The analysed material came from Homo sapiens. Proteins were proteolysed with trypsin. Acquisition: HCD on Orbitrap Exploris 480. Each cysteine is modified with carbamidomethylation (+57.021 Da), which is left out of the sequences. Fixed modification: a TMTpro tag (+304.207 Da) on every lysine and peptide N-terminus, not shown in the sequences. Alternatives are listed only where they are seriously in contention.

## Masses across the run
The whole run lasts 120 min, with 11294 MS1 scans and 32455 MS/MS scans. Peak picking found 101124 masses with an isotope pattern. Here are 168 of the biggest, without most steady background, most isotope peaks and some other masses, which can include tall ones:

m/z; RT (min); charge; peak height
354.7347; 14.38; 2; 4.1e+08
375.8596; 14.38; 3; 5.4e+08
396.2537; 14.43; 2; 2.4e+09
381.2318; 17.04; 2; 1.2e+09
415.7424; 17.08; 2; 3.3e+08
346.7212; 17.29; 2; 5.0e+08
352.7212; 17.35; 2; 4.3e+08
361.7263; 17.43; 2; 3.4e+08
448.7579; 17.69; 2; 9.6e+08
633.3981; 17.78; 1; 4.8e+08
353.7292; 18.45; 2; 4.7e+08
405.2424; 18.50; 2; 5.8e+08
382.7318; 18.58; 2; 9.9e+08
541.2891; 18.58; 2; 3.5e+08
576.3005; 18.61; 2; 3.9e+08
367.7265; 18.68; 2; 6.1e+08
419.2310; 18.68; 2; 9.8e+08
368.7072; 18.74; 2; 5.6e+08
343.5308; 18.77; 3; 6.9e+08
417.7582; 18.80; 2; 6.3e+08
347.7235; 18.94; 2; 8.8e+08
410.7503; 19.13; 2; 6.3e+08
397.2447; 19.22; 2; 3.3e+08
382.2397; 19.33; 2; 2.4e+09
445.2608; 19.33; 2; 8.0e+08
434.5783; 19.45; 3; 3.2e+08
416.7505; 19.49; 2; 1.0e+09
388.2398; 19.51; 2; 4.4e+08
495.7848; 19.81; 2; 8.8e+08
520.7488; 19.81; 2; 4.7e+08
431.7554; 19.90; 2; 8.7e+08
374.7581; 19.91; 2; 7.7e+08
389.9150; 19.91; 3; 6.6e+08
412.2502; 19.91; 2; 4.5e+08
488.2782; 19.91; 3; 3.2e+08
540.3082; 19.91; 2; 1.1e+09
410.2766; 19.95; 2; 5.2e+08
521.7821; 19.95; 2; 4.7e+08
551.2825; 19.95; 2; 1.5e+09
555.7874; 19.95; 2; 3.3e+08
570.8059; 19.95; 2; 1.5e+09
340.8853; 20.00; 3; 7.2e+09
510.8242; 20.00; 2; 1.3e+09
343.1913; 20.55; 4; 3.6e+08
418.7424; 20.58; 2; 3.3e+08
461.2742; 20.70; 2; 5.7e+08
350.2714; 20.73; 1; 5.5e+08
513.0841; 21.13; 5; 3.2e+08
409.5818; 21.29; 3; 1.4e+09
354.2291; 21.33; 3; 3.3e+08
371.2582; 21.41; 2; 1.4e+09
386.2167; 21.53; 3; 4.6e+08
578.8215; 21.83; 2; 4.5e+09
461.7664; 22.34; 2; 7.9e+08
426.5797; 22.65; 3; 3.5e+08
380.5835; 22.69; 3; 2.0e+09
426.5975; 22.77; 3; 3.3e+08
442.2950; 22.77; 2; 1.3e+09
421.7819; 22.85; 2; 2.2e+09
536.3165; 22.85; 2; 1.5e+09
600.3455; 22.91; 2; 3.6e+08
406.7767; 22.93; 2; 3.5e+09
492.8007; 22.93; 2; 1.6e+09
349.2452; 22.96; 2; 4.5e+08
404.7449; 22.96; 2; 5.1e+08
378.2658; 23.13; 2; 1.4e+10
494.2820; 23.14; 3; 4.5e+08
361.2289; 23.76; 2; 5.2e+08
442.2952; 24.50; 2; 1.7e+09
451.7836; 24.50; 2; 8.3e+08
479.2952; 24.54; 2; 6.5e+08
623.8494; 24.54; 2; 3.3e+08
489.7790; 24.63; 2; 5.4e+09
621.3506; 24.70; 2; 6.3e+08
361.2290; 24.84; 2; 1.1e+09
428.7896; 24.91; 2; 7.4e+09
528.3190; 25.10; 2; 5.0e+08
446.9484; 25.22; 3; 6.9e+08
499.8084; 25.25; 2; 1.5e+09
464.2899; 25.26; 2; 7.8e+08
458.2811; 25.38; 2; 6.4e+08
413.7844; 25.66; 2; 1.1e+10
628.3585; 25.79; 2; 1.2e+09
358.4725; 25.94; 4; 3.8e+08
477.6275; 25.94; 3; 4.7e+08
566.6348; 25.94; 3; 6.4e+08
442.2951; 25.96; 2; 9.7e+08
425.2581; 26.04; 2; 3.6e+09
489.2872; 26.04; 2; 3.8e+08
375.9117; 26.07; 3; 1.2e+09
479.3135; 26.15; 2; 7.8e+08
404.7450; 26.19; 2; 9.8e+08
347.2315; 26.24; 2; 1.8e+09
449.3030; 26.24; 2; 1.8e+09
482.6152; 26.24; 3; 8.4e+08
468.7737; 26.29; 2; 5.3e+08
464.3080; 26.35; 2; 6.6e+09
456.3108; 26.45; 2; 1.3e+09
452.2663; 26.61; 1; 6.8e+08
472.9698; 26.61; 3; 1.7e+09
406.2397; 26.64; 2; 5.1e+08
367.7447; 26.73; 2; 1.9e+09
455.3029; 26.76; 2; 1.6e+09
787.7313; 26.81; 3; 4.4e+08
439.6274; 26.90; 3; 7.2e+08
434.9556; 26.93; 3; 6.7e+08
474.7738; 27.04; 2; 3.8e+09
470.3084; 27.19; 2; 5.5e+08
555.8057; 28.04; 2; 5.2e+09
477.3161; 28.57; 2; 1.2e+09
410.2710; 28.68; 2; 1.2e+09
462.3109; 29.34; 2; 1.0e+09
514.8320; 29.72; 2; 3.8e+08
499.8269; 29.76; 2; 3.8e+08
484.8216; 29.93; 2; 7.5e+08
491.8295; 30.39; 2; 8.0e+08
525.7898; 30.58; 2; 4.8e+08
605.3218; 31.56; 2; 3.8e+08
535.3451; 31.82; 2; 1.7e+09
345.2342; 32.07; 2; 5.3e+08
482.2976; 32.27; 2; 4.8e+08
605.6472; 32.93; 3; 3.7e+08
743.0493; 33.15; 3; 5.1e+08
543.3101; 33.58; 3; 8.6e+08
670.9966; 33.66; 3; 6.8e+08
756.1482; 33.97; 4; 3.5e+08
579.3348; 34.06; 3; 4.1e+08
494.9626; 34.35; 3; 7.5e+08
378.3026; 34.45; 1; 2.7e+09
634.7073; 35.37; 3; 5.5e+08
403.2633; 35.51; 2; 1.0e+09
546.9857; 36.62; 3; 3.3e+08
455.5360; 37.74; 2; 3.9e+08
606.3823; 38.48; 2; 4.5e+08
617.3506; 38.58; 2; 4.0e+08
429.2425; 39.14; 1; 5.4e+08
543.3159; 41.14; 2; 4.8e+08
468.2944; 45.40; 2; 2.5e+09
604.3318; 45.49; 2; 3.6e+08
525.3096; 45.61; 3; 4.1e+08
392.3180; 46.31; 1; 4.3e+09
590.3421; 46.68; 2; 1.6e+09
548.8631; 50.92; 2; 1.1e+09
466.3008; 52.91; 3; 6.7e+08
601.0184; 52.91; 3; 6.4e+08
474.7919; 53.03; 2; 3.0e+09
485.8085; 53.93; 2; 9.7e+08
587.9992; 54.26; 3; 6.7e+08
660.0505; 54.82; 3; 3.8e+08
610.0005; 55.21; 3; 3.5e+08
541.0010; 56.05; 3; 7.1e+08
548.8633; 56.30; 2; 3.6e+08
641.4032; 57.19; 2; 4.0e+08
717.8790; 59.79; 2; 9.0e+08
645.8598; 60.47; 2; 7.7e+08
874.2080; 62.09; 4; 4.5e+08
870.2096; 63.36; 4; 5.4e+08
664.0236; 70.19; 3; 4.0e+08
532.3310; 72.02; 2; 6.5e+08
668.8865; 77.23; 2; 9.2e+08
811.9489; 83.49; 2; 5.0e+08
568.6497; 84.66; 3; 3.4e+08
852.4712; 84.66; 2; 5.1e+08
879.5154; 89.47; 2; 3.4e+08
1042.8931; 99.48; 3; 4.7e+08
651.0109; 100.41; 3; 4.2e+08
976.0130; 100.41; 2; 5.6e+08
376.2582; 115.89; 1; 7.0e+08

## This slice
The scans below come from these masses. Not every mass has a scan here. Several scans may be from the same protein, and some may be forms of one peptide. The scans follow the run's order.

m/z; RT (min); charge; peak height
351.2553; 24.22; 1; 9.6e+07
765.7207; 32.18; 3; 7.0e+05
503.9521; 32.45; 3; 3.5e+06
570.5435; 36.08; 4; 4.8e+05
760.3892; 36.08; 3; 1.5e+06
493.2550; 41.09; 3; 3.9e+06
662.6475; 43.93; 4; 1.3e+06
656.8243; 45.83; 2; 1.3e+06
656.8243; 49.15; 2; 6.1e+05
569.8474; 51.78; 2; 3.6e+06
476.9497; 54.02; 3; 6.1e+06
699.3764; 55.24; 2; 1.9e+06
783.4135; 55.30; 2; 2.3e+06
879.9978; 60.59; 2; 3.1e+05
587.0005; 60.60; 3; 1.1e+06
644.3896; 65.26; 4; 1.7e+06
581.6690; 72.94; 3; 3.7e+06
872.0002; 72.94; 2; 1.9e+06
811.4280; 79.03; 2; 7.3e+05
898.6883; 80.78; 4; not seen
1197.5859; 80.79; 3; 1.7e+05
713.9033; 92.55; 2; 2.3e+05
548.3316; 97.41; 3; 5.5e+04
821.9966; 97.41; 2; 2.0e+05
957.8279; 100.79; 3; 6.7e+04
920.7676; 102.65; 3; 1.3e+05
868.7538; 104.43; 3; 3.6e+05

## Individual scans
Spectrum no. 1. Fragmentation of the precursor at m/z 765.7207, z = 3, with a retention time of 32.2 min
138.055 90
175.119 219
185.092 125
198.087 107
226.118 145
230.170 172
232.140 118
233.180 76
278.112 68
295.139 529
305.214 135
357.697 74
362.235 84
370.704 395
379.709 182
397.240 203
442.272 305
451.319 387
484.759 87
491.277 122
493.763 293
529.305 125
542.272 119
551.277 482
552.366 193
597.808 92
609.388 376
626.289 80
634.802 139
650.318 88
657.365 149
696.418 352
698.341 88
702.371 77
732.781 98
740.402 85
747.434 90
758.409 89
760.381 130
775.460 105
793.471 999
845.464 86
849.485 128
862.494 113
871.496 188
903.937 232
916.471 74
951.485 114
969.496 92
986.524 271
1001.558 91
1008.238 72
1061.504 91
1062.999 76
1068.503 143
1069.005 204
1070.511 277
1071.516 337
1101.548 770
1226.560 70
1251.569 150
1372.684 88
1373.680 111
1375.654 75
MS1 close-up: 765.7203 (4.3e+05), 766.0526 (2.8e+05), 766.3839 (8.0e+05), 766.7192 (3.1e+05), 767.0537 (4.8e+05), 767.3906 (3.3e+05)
Fragment assignments: 451.319 y1; 552.366 y2; 609.388 y3; 696.418 y4; 793.471 y5; 397.240 y5++; 597.808 y8++; 442.272 b1; 529.305 b2; 657.365 b3; 758.409 b4; 379.709 b4++; 871.496 b5; 986.524 b6; 493.763 b6++; 1101.548 b7; 551.277 b7++; 775.460 y5-H2O; 740.402 b4-H2O; 370.704 b4-H2O++; 969.496 b6-NH3; 484.759 b6-H2O++; 542.272 b7-H2O++; 185.092 int. PS; 305.214 intact tag
Candidates:
* HSQTIDDP[+15.9949]QCPSGTK, probability 75%
* other, probability 25%
Source protein: Collagen alpha-1(IV) chain (COL4A1, P02462), if the peptide is right

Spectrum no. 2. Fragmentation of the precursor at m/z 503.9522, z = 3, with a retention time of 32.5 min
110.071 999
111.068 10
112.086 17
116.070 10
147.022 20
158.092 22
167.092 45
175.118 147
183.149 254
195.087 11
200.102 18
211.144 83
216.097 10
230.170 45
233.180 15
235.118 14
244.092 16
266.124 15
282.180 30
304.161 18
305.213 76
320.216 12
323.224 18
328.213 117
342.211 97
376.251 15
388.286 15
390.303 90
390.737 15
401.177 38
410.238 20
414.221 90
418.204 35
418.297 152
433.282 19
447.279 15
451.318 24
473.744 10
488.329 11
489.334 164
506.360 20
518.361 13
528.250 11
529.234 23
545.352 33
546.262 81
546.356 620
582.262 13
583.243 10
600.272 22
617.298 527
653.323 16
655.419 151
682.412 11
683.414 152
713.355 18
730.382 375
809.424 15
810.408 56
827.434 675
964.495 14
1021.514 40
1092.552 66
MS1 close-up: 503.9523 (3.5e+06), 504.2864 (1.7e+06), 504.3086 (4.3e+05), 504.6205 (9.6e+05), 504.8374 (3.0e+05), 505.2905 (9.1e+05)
Fragment assignments: 175.118 y1; 304.161 y2; 418.204 y3; 546.262 y4; 617.298 y5; 730.382 y6; 827.434 y7; 414.221 y7++; 964.495 y8; 1021.514 y9; 1092.552 y10; 418.297 b1; 489.334 b2; 546.356 b3; 683.414 b4; 342.211 b4++; 390.737 b5++; 447.279 b6++; 158.092 y1-NH3; 401.177 y3-NH3; 528.250 y4-H2O; 529.234 y4-NH3; 600.272 y5-NH3; 713.355 y6-NH3; 809.424 y7-H2O; 810.408 y7-NH3; 473.744 y8-H2O++; 390.303 a1; 518.361 a3; 655.419 a4; 167.092 int. GH-CO; 183.149 int. PL-CO; 195.087 int. GH; 200.102 int. AQ; 211.144 int. PL; 216.097 int. NE-CO; 235.118 int. HP; 244.092 int. NE; 266.124 int. AGH; 282.180 int. PLA; 410.238 int. PLAQ; 653.323 int. PLAQNE; 110.071 imm(H); 112.086 imm(R-NH3); 305.213 intact tag
Candidates:
* IAGHPLAQNER, probability 99%
Source protein: Sorting nexin-12 (SNX12, Q9UMY4)

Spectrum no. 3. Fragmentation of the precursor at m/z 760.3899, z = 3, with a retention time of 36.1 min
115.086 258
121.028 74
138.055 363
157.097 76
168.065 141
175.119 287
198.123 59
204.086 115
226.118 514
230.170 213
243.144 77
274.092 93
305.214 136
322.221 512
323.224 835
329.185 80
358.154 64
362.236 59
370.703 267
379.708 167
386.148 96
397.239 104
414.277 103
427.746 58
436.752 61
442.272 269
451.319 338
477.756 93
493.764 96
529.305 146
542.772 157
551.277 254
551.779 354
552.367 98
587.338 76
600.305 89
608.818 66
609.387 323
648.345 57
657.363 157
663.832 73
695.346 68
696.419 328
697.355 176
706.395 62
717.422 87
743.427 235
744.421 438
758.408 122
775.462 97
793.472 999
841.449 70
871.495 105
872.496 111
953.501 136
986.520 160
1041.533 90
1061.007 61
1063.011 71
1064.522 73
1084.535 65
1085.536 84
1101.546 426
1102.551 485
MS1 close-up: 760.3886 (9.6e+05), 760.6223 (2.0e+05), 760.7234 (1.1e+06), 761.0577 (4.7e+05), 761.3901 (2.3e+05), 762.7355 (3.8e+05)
Fragment assignments: 451.319 y1; 552.367 y2; 609.387 y3; 696.419 y4; 793.472 y5; 397.239 y5++; 953.501 y6; 442.272 b1; 529.305 b2; 657.363 b3; 329.185 b3++; 758.408 b4; 379.708 b4++; 871.495 b5; 986.520 b6; 493.764 b6++; 1101.546 b7; 551.277 b7++; 663.832 b9++; 775.462 y5-H2O; 370.703 b4-H2O++; 414.277 a1; 198.123 int. PQ-CO; 226.118 int. PQ; 386.148 int. PQC; 305.214 intact tag; 872.496 b5 13C; 1102.551 b7 13C
Candidates:
* HSQTIDDPQCPSGTK, probability 99%
Source protein: Collagen alpha-1(IV) chain (COL4A1, P02462)

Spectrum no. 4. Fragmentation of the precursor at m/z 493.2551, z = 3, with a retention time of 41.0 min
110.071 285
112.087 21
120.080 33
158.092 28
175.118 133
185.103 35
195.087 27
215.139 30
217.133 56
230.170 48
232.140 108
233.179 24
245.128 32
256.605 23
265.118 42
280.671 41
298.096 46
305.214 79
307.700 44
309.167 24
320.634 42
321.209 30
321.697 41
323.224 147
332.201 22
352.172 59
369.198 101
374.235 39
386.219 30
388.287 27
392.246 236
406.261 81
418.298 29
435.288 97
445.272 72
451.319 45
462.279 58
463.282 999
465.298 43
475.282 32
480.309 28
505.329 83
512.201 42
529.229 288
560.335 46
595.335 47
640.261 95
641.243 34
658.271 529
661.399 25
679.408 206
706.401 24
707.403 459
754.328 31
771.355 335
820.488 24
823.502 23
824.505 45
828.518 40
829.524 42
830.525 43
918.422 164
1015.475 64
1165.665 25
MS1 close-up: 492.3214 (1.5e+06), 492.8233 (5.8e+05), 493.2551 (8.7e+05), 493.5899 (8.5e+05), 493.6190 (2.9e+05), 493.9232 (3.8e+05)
Fragment assignments: 175.118 y1; 232.140 y2; 369.198 y3; 185.103 y3++; 529.229 y4; 265.118 y4++; 658.271 y5; 771.355 y6; 918.422 y7; 1015.475 y8; 392.246 b1; 463.282 b2; 560.335 b3; 707.403 b4; 820.488 b5; 158.092 y1-NH3; 352.172 y3-NH3; 512.201 y4-NH3; 256.605 y4-NH3++; 640.261 y5-H2O; 641.243 y5-NH3; 320.634 y5-H2O++; 754.328 y6-NH3; 445.272 b2-H2O; 435.288 a2; 679.408 a4; 195.087 int. HG; 217.133 int. PF-CO; 245.128 int. PF; 298.096 int. CH; 110.071 imm(H); 112.087 imm(R-NH3); 120.080 imm(F); 305.214 intact tag
Candidates:
* SAPFIECHGR, probability 99%
Source protein: Collagen alpha-1(IV) chain (COL4A1, P02462) (or a close relative)

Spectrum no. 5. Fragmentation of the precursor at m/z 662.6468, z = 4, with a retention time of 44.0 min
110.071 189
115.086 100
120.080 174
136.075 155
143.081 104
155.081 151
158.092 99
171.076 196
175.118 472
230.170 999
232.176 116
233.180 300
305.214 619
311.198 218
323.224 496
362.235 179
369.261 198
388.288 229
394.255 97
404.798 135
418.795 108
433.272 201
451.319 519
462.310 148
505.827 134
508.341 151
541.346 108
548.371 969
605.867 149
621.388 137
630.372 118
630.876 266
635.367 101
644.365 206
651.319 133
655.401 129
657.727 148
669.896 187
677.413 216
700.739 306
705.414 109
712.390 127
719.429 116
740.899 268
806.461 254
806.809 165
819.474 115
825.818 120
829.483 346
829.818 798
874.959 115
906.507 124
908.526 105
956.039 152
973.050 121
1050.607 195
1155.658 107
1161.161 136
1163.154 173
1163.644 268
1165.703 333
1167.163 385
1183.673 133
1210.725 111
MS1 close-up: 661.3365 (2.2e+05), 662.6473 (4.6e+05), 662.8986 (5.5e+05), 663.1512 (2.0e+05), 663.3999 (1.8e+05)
Fragment assignments: 451.319 y1; 548.371 y2; 677.413 y3; 806.461 y4; 655.401 y6++; 719.429 y8++; 819.474 y10++; 906.507 y12++; 956.039 y13++; 369.261 b1++; 418.795 b2++; 462.310 b3++; 505.827 b4++; 541.346 b5++; 1210.725 b6; 605.867 b6++; 669.896 b8++; 705.414 b9++; 657.727 b11+++; 1050.607 b12++; 700.739 b12+++; 305.214 intact tag
Candidates:
* KVSSAEGAAKEEPK, probability 99%
Source protein: Non-histone chromosomal protein HMG-14 (HMGN1, P05114)

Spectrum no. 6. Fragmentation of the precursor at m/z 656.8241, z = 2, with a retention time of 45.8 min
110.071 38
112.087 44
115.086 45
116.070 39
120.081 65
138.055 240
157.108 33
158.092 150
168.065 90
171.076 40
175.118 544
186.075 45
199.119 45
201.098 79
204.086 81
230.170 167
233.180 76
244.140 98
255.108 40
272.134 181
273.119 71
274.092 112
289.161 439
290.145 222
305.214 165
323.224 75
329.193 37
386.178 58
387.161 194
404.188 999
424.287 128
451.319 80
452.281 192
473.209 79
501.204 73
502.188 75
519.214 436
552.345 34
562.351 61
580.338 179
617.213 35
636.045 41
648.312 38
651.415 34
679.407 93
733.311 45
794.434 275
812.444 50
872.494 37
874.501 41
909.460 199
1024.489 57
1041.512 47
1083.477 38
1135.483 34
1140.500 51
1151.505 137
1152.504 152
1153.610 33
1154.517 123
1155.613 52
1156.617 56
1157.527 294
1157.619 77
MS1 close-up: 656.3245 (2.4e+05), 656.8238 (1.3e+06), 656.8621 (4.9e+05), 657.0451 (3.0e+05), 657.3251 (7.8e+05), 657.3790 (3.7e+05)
Fragment assignments: 175.118 y1; 289.161 y2; 404.188 y3; 519.214 y4; 733.311 y6; 452.281 b1; 580.338 b2; 679.407 b3; 794.434 b4; 909.460 b5; 1024.489 b6; 157.108 y1-H2O; 158.092 y1-NH3; 272.134 y2-NH3; 386.178 y3-H2O; 387.161 y3-NH3; 501.204 y4-H2O; 502.188 y4-NH3; 617.213 y5-NH3; 424.287 a1; 552.345 a2; 651.415 a3; 648.312 p-NH3++; 112.087 imm(R-NH3); 120.081 imm(F); 305.214 intact tag
Candidates:
* FQVDN[+0.9840]N[+0.9840]NR, probability 85%
* FQVDN[+0.9840]NN[+0.9840]R, probability 15%
Source protein: Alpha-2-macroglobulin (A2M, P01023)

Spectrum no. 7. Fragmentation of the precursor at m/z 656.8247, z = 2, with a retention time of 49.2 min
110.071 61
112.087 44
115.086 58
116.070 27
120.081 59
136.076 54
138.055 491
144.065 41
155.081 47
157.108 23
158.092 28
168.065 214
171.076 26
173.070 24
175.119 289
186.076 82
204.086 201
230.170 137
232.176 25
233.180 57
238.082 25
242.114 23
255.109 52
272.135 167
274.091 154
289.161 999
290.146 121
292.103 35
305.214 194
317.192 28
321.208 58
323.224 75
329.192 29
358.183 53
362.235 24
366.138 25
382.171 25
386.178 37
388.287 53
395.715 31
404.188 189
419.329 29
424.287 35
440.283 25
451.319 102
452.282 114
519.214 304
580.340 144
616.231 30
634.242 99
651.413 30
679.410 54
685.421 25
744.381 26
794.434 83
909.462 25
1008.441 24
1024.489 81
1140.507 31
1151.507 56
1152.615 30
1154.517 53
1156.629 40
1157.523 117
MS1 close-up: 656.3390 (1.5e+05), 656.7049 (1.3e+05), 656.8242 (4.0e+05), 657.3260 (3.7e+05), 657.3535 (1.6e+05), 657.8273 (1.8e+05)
Same precursor as scan 6, but 3 min later. Recurring here: that scan's b3, b4, b5, b6, y1, y2, y3 and y4.
Fragment assignments: 175.119 y1; 289.161 y2; 404.188 y3; 519.214 y4; 634.242 y5; 452.282 b1; 580.340 b2; 679.410 b3; 794.434 b4; 909.462 b5; 1024.489 b6; 157.108 y1-H2O; 158.092 y1-NH3; 272.135 y2-NH3; 386.178 y3-H2O; 616.231 y5-H2O; 424.287 a1; 651.413 a3; 112.087 imm(R-NH3); 120.081 imm(F); 305.214 intact tag
Candidates:
* FQVDN[+0.9840]N[+0.9840]NR, probability 99%
Source protein: Alpha-2-macroglobulin (A2M, P01023)

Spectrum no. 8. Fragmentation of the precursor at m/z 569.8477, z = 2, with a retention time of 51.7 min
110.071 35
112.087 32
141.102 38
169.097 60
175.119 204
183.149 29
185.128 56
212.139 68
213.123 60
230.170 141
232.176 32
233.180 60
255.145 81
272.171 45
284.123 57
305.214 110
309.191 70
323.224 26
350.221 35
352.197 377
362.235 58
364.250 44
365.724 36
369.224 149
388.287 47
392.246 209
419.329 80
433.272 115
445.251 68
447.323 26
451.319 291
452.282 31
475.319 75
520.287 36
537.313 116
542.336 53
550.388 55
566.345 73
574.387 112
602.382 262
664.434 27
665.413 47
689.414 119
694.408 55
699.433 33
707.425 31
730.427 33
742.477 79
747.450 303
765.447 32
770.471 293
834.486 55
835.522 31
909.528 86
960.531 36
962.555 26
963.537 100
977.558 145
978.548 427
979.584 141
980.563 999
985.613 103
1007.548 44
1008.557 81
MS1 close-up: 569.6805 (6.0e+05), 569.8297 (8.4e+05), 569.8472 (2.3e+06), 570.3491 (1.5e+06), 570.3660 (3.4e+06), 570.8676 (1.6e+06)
Fragment assignments: 175.119 y1; 272.171 y2; 369.224 y3; 537.313 y5; 747.450 y7; 392.246 b1; 602.382 b3; 699.433 b4; 770.471 b5; 255.145 y2-NH3; 352.197 y3-NH3; 520.287 y5-NH3; 730.427 y7-NH3; 364.250 a1; 574.387 a3; 742.477 a5; 112.087 imm(R-NH3); 305.214 intact tag
Candidates:
* SPLPAPPR, probability 99%
Source protein: a variant or close relative of Synaptopodin (SYNPO, Q8N3V7)

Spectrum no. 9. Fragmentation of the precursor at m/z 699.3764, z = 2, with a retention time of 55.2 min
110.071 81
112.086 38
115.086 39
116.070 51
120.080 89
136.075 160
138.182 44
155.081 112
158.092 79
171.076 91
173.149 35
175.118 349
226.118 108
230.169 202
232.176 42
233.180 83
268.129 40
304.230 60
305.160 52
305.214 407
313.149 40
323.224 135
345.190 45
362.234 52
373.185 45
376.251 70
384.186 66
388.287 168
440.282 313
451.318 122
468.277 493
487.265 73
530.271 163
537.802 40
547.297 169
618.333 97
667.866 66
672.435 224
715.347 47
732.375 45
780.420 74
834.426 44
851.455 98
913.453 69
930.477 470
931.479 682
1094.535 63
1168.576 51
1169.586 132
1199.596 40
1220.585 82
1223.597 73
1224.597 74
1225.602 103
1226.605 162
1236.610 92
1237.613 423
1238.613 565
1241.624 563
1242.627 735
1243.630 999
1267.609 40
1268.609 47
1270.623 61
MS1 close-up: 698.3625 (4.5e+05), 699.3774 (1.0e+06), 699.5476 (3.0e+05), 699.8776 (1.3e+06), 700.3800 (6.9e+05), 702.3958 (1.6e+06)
Fragment assignments: 175.118 y1; 547.297 y5; 618.333 y6; 732.375 y7; 930.477 y9; 468.277 b1; 780.420 b4; 851.455 b5; 158.092 y1-NH3; 305.160 y2-NH3; 530.271 y5-NH3; 715.347 y7-NH3; 913.453 y9-NH3; 834.426 b5-NH3; 931.479 b6-NH3; 440.282 a1; 226.118 int. APG; 313.149 int. PTN; 373.185 int. PGAF; 384.186 int. PTNA; 112.086 imm(R-NH3); 120.080 imm(F); 136.075 imm(Y); 305.214 intact tag
Candidates:
* YPTNAPGAFR, probability 99%
Source protein: Synaptopodin (SYNPO, Q8N3V7)

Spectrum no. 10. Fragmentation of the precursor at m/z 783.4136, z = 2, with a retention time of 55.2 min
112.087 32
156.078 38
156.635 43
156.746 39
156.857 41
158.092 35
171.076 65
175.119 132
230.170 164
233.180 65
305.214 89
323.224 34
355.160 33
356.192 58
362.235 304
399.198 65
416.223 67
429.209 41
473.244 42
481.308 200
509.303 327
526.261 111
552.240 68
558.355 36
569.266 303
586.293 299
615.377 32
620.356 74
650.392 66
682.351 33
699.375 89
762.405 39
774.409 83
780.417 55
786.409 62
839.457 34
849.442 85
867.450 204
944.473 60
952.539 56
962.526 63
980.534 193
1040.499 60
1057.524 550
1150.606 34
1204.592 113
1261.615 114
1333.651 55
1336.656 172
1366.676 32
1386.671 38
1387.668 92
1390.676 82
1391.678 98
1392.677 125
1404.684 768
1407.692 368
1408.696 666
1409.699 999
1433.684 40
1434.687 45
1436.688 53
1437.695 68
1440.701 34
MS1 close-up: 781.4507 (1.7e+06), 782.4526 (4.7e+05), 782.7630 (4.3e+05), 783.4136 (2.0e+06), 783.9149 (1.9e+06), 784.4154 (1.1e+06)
Fragment assignments: 175.119 y1; 416.223 y4; 473.244 y5; 586.293 y6; 699.375 y7; 786.409 y8; 944.473 y10; 1057.524 y11; 1204.592 y12; 362.235 b1; 509.303 b2; 780.417 b5; 867.450 b6; 980.534 b7; 1150.606 b9; 158.092 y1-NH3; 399.198 y4-NH3; 569.266 y6-NH3; 682.351 y7-NH3; 1040.499 y11-NH3; 762.405 b5-H2O; 849.442 b6-H2O; 962.526 b7-H2O; 481.308 a2; 839.457 a6; 952.539 a7; 774.409 p-H2O++; 171.076 int. P[+15.9949]G; 355.160 int. P[+15.9949]GPS; 112.087 imm(R-NH3); 305.214 intact tag
Candidates:
* GFP[+15.9949]GTSLP[+15.9949]GPSGR, probability 90%
Source protein: Collagen alpha-1(IV) chain (COL4A1, P02462)

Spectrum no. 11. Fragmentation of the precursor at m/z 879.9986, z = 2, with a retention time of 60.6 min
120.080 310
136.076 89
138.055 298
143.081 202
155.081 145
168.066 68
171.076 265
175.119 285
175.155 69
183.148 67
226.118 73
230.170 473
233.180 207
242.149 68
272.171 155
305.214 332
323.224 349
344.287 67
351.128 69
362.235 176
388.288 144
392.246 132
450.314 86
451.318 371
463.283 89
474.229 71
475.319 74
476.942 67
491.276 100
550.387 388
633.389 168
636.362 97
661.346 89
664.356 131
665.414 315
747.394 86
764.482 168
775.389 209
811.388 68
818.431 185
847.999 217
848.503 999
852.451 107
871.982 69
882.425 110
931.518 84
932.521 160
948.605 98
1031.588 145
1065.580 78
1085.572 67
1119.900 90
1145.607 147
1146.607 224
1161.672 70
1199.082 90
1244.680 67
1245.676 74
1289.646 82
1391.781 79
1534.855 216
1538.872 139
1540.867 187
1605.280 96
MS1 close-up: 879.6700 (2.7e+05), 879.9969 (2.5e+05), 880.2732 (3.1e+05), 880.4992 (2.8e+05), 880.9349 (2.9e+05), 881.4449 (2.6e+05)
Fragment assignments: 451.318 y1; 550.387 y2; 665.414 y3; 764.482 y4; 948.605 y6; 392.246 b1; 463.283 b2; 664.356 b4; 811.388 b5; 882.425 b6; 747.394 b5-CH4SO; 818.431 b6-CH4SO; 931.518 b7-CH4SO; 1145.607 b9-CH4SO; 1244.680 b10-CH4SO; 636.362 a4; 847.999 p-CH4SO++; 305.214 intact tag; 1245.676 b10-CH4SO 13C
Candidates:
* SASNM[+15.9949]AIVDVK, probability 99%
Source protein: Alpha-2-macroglobulin (A2M, P01023)

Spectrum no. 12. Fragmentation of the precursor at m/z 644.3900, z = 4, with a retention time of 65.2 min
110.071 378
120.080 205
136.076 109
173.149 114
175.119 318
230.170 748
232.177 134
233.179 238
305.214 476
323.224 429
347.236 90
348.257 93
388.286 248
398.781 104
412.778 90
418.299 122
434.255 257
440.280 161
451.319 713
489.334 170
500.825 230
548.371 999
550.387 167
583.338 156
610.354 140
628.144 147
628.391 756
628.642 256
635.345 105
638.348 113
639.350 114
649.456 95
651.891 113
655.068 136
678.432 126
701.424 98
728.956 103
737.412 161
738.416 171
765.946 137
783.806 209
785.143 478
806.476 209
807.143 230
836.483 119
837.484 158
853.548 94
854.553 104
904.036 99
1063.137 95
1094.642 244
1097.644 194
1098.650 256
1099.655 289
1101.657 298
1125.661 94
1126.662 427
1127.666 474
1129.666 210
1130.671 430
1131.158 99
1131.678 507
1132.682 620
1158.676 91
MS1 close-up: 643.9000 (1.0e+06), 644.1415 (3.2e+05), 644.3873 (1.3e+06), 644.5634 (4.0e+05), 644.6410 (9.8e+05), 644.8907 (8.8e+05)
Fragment assignments: 451.319 y1; 548.371 y2; 678.432 y6++; 728.956 y7++; 412.778 b2++; 610.354 b5++; 628.391 p-CH4SO++++; 120.080 imm(F); 305.214 intact tag; 628.642 p-CH4SO++++ 13C
Candidates:
* KSM[+15.9949]FTFVEKPK, probability 99%
Source protein: Synaptopodin (SYNPO, Q8N3V7)

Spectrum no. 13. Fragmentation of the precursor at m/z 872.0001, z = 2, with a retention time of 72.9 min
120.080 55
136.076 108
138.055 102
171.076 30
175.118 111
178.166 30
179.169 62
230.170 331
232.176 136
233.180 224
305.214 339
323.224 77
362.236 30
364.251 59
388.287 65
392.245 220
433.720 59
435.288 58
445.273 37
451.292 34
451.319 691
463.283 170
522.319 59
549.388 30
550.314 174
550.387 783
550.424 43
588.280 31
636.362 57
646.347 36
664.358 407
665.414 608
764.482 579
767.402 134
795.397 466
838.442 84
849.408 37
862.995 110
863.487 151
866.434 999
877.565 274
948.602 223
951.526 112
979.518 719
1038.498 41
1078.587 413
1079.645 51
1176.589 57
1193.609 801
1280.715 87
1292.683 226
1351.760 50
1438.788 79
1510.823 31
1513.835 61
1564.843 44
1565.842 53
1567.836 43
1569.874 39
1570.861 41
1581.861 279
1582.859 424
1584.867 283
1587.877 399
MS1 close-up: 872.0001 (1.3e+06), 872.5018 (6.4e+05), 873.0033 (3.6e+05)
Compared with scan 11, the neutral mass is about 16.00 Da lighter. The peaks in common include that scan's b1, b2, b4, y1, y2, y3, y4 and y6. Shifted by that mass: that scan's b5 to 795.397, b6 to 866.434.
Fragment assignments: 451.319 y1; 550.387 y2; 665.414 y3; 764.482 y4; 877.565 y5; 948.602 y6; 1079.645 y7; 1280.715 y9; 1351.760 y10; 392.245 b1; 463.283 b2; 550.314 b3; 664.358 b4; 795.397 b5; 866.434 b6; 979.518 b7; 1078.587 b8; 1193.609 b9; 1292.683 b10; 445.273 b2-H2O; 646.347 b4-H2O; 849.408 b6-NH3; 1176.589 b9-NH3; 364.251 a1; 435.288 a2; 522.319 a3; 636.362 a4; 767.402 a5; 838.442 a6; 951.526 a7; 862.995 p-H2O++; 863.487 p-NH3++; 305.214 intact tag
Candidates:
* SASNMAIVDVK, probability 99%
Source protein: Alpha-2-macroglobulin (A2M, P01023)

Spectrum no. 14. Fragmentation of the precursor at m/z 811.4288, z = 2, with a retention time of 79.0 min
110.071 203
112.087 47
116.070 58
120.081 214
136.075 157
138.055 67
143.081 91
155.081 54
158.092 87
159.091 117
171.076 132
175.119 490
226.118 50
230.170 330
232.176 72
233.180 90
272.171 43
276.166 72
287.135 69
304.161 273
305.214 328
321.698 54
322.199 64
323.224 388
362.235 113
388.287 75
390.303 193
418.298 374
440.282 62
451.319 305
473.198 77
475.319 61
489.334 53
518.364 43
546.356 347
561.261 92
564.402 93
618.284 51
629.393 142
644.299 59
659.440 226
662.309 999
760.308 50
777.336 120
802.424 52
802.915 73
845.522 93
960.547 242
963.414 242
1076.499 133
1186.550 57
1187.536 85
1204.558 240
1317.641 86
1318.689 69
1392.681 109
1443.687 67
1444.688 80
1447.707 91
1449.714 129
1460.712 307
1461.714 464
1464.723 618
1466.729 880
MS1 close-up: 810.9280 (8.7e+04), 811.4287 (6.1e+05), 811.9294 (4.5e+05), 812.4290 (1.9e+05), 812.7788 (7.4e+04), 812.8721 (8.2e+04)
Fragment assignments: 175.119 y1; 304.161 y2; 561.261 y5; 662.309 y6; 777.336 y7; 963.414 y8; 1076.499 y9; 1204.558 y10; 418.298 b1; 546.356 b2; 659.440 b3; 845.522 b4; 960.547 b5; 1318.689 b9; 158.092 y1-NH3; 287.135 y2-NH3; 473.198 y4-NH3; 644.299 y6-H2O; 760.308 y7-NH3; 1186.550 y10-H2O; 1187.536 y10-NH3; 390.303 a1; 518.364 a2; 802.424 p-H2O++; 802.915 p-NH3++; 112.087 imm(R-NH3); 159.091 imm(W); 305.214 intact tag
Candidates:
* LQIWDTAGQ[+0.9840]ER, probability 85%
* other, probability 15%
Source protein: Ras-related protein Rab-10 (RAB10, P61026) (or a close relative)

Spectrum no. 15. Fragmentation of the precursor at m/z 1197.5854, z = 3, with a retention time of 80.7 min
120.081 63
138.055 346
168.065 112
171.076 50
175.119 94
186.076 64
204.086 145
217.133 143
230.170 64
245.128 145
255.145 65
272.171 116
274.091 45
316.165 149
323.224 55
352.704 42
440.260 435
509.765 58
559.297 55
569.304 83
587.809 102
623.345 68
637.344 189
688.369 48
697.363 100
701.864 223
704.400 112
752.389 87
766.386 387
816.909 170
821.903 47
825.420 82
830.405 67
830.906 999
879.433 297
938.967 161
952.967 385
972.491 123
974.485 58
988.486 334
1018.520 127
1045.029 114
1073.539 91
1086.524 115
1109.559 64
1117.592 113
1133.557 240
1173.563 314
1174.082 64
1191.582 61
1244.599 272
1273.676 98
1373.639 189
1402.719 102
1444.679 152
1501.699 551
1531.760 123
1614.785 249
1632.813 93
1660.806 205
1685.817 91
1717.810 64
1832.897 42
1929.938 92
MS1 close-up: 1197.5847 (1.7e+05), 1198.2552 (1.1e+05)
Fragment assignments: 175.119 y1; 272.171 y2; 440.260 y4; 569.304 y5; 697.363 y6; 825.420 y7; 972.491 y8; 1086.524 y9; 1173.563 y10; 1244.599 y11; 1373.639 y12; 1444.679 y13; 1501.699 y14; 1614.785 y15; 1685.817 y16; 1832.897 y17; 1929.938 y18; 704.400 b3; 352.704 b3++; 1018.520 b6; 509.765 b6++; 1117.592 b7; 559.297 b7++; 587.809 b8++; 1273.676 b9; 637.344 b9++; 1402.719 b10; 701.864 b10++; 1531.760 b11; 766.386 b11++; 1660.806 b12; 830.906 b12++; 879.433 b13++; 952.967 b14++; 988.486 b15++; 1045.029 b16++; 1073.539 b17++; 255.145 y2-NH3; 821.903 b12-H2O++; 1632.813 a12; 1191.582 p-NH3+++; 217.133 int. PF-CO; 245.128 int. PF; 316.165 int. PFA; 120.081 imm(F)
Candidates:
* QRDQGEVGVEEEPFALGAEASNFQQEPAPR picked at isotope +1, probability 98%
Source protein: Synaptopodin (SYNPO, Q8N3V7)

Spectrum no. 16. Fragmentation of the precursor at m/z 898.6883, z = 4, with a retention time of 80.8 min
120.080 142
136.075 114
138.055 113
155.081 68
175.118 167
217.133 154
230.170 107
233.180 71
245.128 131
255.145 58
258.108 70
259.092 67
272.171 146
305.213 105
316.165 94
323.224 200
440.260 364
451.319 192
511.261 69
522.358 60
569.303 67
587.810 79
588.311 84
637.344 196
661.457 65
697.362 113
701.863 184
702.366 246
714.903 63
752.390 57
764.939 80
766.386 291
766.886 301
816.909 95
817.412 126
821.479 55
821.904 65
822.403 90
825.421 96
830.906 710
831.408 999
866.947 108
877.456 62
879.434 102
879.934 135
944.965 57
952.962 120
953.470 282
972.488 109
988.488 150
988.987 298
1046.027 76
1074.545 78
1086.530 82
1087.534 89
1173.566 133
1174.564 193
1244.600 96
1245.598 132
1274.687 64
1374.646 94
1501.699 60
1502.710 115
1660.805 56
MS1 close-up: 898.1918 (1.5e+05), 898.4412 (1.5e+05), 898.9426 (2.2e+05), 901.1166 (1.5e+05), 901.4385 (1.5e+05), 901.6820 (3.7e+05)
Fragment assignments: 175.118 y1; 272.171 y2; 440.260 y4; 569.303 y5; 697.362 y6; 825.421 y7; 972.488 y8; 1086.530 y9; 1173.566 y10; 1244.600 y11; 1501.699 y14; 587.810 b8++; 637.344 b9++; 701.863 b10++; 766.386 b11++; 1660.805 b12; 830.906 b12++; 879.434 b13++; 952.962 b14++; 988.488 b15++; 255.145 y2-NH3; 821.904 b12-H2O++; 1374.646 b23-NH3++; 1502.710 b25-NH3++; 217.133 int. PF-CO; 245.128 int. PF; 258.108 int. QE; 259.092 int. EE; 316.165 int. PFA; 120.080 imm(F); 305.213 intact tag; 588.311 b8++ 13C; 702.366 b10++ 13C; 766.886 b11++ 13C; 822.403 b12-H2O++ 13C; 831.408 b12++ 13C; 879.934 b13++ 13C; 953.470 b14++ 13C; 988.987 b15++ 13C; 1087.534 y9 13C; 1174.564 y10 13C; 1245.598 y11 13C
Candidates:
* QRDQGEVGVEEEPFALGAEASNFQQEPAPR picked at isotope +2, probability 95%
Source protein: Synaptopodin (SYNPO, Q8N3V7)

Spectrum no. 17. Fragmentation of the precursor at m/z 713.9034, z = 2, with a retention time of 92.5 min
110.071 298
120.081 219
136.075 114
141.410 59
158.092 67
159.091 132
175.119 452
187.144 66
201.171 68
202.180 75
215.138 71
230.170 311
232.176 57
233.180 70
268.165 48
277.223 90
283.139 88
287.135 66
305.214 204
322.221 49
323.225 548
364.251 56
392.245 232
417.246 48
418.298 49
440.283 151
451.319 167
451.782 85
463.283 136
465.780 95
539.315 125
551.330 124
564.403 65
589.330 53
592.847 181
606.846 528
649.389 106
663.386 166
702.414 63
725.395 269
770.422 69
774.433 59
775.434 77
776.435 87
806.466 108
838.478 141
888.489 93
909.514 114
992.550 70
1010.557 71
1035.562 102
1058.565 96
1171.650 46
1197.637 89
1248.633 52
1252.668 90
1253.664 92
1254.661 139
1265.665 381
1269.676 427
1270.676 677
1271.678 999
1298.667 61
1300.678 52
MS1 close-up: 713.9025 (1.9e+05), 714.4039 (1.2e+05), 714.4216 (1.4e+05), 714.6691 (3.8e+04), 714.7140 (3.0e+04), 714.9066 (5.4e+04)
Fragment assignments: 175.119 y1; 417.246 y3; 589.330 y5; 702.414 y6; 888.489 y7; 1035.562 y8; 392.245 b1; 539.315 b2; 725.395 b3; 838.478 b4; 909.514 b5; 1010.557 b6; 158.092 y1-NH3; 287.135 y2-NH3; 992.550 b6-H2O; 364.251 a1; 120.081 imm(F); 159.091 imm(W); 305.214 intact tag
Candidates:
* SFWLATIER, probability 99%
Source protein: Collagen alpha-1(IV) chain (COL4A1, P02462)

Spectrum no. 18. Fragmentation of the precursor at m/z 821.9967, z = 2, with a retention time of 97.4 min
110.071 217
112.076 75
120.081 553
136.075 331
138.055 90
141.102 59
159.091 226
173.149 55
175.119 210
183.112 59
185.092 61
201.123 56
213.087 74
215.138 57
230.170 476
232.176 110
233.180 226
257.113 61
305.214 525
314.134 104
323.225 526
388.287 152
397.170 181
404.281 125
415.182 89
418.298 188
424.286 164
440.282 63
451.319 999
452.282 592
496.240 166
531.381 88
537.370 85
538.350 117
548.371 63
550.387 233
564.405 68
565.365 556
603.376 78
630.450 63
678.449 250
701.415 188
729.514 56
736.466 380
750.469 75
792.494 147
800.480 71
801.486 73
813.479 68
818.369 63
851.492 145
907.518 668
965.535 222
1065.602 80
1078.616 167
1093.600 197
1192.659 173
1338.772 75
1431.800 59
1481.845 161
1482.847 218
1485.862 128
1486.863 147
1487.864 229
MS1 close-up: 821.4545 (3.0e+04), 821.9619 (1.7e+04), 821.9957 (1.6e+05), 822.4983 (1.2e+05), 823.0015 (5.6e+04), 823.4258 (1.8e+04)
Fragment assignments: 451.319 y1; 550.387 y2; 736.466 y3; 851.492 y4; 965.535 y5; 1078.616 y6; 452.282 b1; 565.365 b2; 678.449 b3; 792.494 b4; 907.518 b5; 1093.600 b6; 1192.659 b7; 424.286 a1; 537.370 a2; 1065.602 a6; 813.479 p-NH3++; 120.081 imm(F); 159.091 imm(W); 305.214 intact tag
Candidates:
* FIINDWVK, probability 90%
Source protein: Plasminogen activator inhibitor 1 (SERPINE1, P05121)

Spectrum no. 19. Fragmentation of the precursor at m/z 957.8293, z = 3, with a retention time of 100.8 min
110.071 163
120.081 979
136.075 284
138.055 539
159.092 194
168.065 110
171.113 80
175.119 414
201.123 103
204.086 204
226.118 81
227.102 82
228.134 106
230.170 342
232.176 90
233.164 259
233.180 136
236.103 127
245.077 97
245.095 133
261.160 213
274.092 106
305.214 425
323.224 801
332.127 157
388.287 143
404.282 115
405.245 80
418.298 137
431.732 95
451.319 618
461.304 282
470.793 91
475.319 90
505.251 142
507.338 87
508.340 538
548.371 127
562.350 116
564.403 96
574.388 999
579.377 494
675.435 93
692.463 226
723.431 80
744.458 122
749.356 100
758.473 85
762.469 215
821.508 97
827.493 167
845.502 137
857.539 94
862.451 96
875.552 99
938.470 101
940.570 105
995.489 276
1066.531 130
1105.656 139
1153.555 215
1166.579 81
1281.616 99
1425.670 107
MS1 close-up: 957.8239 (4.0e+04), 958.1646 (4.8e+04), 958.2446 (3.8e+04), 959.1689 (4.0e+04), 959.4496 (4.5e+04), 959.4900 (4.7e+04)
Fragment assignments: 451.319 y1; 508.340 y2; 579.377 y3; 692.463 y4; 821.508 y5; 1166.579 y8; 461.304 b2; 574.388 b3; 758.473 b5; 845.502 b6; 1105.656 b8; 562.350 y3-NH3; 675.435 y4-NH3; 827.493 b6-H2O; 940.570 b7-H2O; 120.081 imm(F); 305.214 intact tag
Candidates:
* GVIPSSLFLQDDEDDDELAGK, probability 99%
Source protein: Wolframin (WFS1, O76024)

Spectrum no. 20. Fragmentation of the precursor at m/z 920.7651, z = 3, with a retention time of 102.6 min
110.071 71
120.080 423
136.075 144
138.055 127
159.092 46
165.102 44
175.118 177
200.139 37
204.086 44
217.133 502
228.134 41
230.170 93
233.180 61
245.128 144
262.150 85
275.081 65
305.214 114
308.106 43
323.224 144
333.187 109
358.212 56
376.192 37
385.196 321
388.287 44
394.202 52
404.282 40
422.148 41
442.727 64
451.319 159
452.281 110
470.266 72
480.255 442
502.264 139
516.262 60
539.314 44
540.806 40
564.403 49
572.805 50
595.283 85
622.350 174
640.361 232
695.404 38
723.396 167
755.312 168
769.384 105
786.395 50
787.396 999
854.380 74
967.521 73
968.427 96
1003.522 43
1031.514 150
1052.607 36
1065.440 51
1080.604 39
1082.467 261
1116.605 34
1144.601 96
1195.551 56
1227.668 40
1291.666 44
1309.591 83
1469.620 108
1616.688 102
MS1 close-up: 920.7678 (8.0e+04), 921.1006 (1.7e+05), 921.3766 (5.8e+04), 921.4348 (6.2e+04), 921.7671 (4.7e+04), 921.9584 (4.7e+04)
Fragment assignments: 175.118 y1; 262.150 y2; 333.187 y3; 480.255 y4; 595.283 y5; 755.312 y6; 854.380 y7; 968.427 y8; 1082.467 y9; 1195.551 y10; 1309.591 y11; 1469.620 y12; 1616.688 y13; 452.281 b1; 539.314 b2; 640.361 b3; 787.396 b4; 1031.514 b6; 1144.601 b7; 1291.666 b8; 1065.440 y9-NH3; 622.350 b3-H2O; 723.396 b4-CH4SO; 769.384 b4-H2O; 967.521 b6-CH4SO; 1080.604 b7-CH4SO; 1227.668 b8-CH4SO; 1003.522 a6; 1116.605 a7; 200.139 int. NI-CO; 217.133 int. PF-CO; 228.134 int. NI; 245.128 int. PF; 275.081 int. CN; 308.106 int. FC; 358.212 int. PFL; 422.148 int. FCN; 120.080 imm(F); 305.214 intact tag
Candidates:
* FSTM[+15.9949]PFLFCNINNVCN[+0.9840]FASR, probability 99%
Source protein: Collagen alpha-1(IV) chain (COL4A1, P02462)

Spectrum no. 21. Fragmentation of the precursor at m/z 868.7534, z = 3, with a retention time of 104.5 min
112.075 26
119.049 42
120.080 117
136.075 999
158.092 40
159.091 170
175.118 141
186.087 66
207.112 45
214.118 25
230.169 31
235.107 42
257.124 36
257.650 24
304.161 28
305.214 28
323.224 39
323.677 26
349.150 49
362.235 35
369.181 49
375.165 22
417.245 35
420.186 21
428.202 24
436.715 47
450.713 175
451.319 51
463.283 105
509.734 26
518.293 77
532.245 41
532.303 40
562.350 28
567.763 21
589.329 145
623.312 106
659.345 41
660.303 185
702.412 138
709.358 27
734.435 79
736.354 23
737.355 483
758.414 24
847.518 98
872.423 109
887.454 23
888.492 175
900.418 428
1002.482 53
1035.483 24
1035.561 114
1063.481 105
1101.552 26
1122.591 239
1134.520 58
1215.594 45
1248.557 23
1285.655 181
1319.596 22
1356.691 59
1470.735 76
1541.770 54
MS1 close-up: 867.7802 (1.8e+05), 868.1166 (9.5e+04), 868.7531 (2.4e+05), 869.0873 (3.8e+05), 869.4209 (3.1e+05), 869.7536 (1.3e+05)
Relative to scan 17, this peptide measures about 1177.45 Da heavier. The peaks in common include that scan's y1, y3, y5, y6, y7 and y8.
Fragment assignments: 175.118 y1; 304.161 y2; 417.245 y3; 518.293 y4; 589.329 y5; 702.412 y6; 888.492 y7; 1035.561 y8; 1122.591 y9; 1285.655 y10; 1356.691 y11; 1470.735 y12; 1541.770 y13; 362.235 b1; 463.283 b2; 623.312 b3; 737.355 b4; 900.418 b5; 1063.481 b6; 1134.520 b7; 1248.557 b8; 1319.596 b9; 158.092 y1-NH3; 709.358 a4; 872.423 a5; 1035.483 a6; 186.087 int. AN; 207.112 int. YA-CO; 235.107 int. YA; 257.124 int. ANA; 349.150 int. YAN; 420.186 int. YANA; 120.080 imm(F); 136.075 imm(Y); 159.091 imm(W); 305.214 intact tag
Candidates:
* GTCNYYANAYSFWLATIER, probability 99%
Source protein: Collagen alpha-1(IV) chain (COL4A1, P02462)

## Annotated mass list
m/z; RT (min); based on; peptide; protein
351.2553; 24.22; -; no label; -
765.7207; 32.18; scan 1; HSQTIDDP[+15.9949]QCPSGTK (uncertain); COL4A1, if the peptide is right
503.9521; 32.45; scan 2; IAGHPLAQNER; SNX12
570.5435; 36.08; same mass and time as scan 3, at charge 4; HSQTIDDPQCPSGTK; COL4A1
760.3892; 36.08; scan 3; HSQTIDDPQCPSGTK; COL4A1
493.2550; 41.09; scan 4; SAPFIECHGR; COL4A1 (or a close relative)
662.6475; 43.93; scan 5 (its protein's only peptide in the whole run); KVSSAEGAAKEEPK; HMGN1 (rests on one peptide)
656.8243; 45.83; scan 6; FQVDN[+0.9840]N[+0.9840]NR (site uncertain); A2M
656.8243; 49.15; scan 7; FQVDN[+0.9840]N[+0.9840]NR; A2M
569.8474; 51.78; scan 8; SPLPAPPR; a variant or close relative of SYNPO
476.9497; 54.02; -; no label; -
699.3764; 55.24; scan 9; YPTNAPGAFR; SYNPO
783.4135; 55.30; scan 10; GFP[+15.9949]GTSLP[+15.9949]GPSGR; COL4A1
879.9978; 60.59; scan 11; SASNM[+15.9949]AIVDVK; A2M
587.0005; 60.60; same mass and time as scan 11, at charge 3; SASNM[+15.9949]AIVDVK; A2M
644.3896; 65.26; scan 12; KSM[+15.9949]FTFVEKPK; SYNPO
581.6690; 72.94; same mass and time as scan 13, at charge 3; SASNMAIVDVK; A2M
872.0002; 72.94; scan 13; SASNMAIVDVK; A2M
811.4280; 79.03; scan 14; LQIWDTAGQ[+0.9840]ER; RAB10 (or a close relative)
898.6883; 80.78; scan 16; QRDQGEVGVEEEPFALGAEASNFQQEPAPR picked at isotope +2; SYNPO
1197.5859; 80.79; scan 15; QRDQGEVGVEEEPFALGAEASNFQQEPAPR picked at isotope +1; SYNPO
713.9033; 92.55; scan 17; SFWLATIER; COL4A1
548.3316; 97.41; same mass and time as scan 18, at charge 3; FIINDWVK; SERPINE1
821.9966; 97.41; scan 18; FIINDWVK; SERPINE1
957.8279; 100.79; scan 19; GVIPSSLFLQDDEDDDELAGK; WFS1
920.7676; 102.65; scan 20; FSTM[+15.9949]PFLFCNINNVCN[+0.9840]FASR; COL4A1
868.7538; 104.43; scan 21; GTCNYYANAYSFWLATIER; COL4A1

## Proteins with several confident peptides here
- Scans 3, 4, 10, 17, 20 and 21: 6 peptides of Collagen alpha-1(IV) chain (COL4A1, P02462). These scans cover residues 397-409, 1451-1465, 1497-1516 and 1610-1638 of its 1669 residues. 1 of the peptides could also come from a close relative. Scan 1 may belong here too.
- Scans 6, 7, 11 and 13: 2 peptides of Alpha-2-macroglobulin (A2M, P01023). These scans cover residues 1290-1297 and 1374-1384 of its 1474 residues.
- Scans 8, 9, 12, 15 and 16: 4 peptides of Synaptopodin (SYNPO, Q8N3V7) or of its close relatives.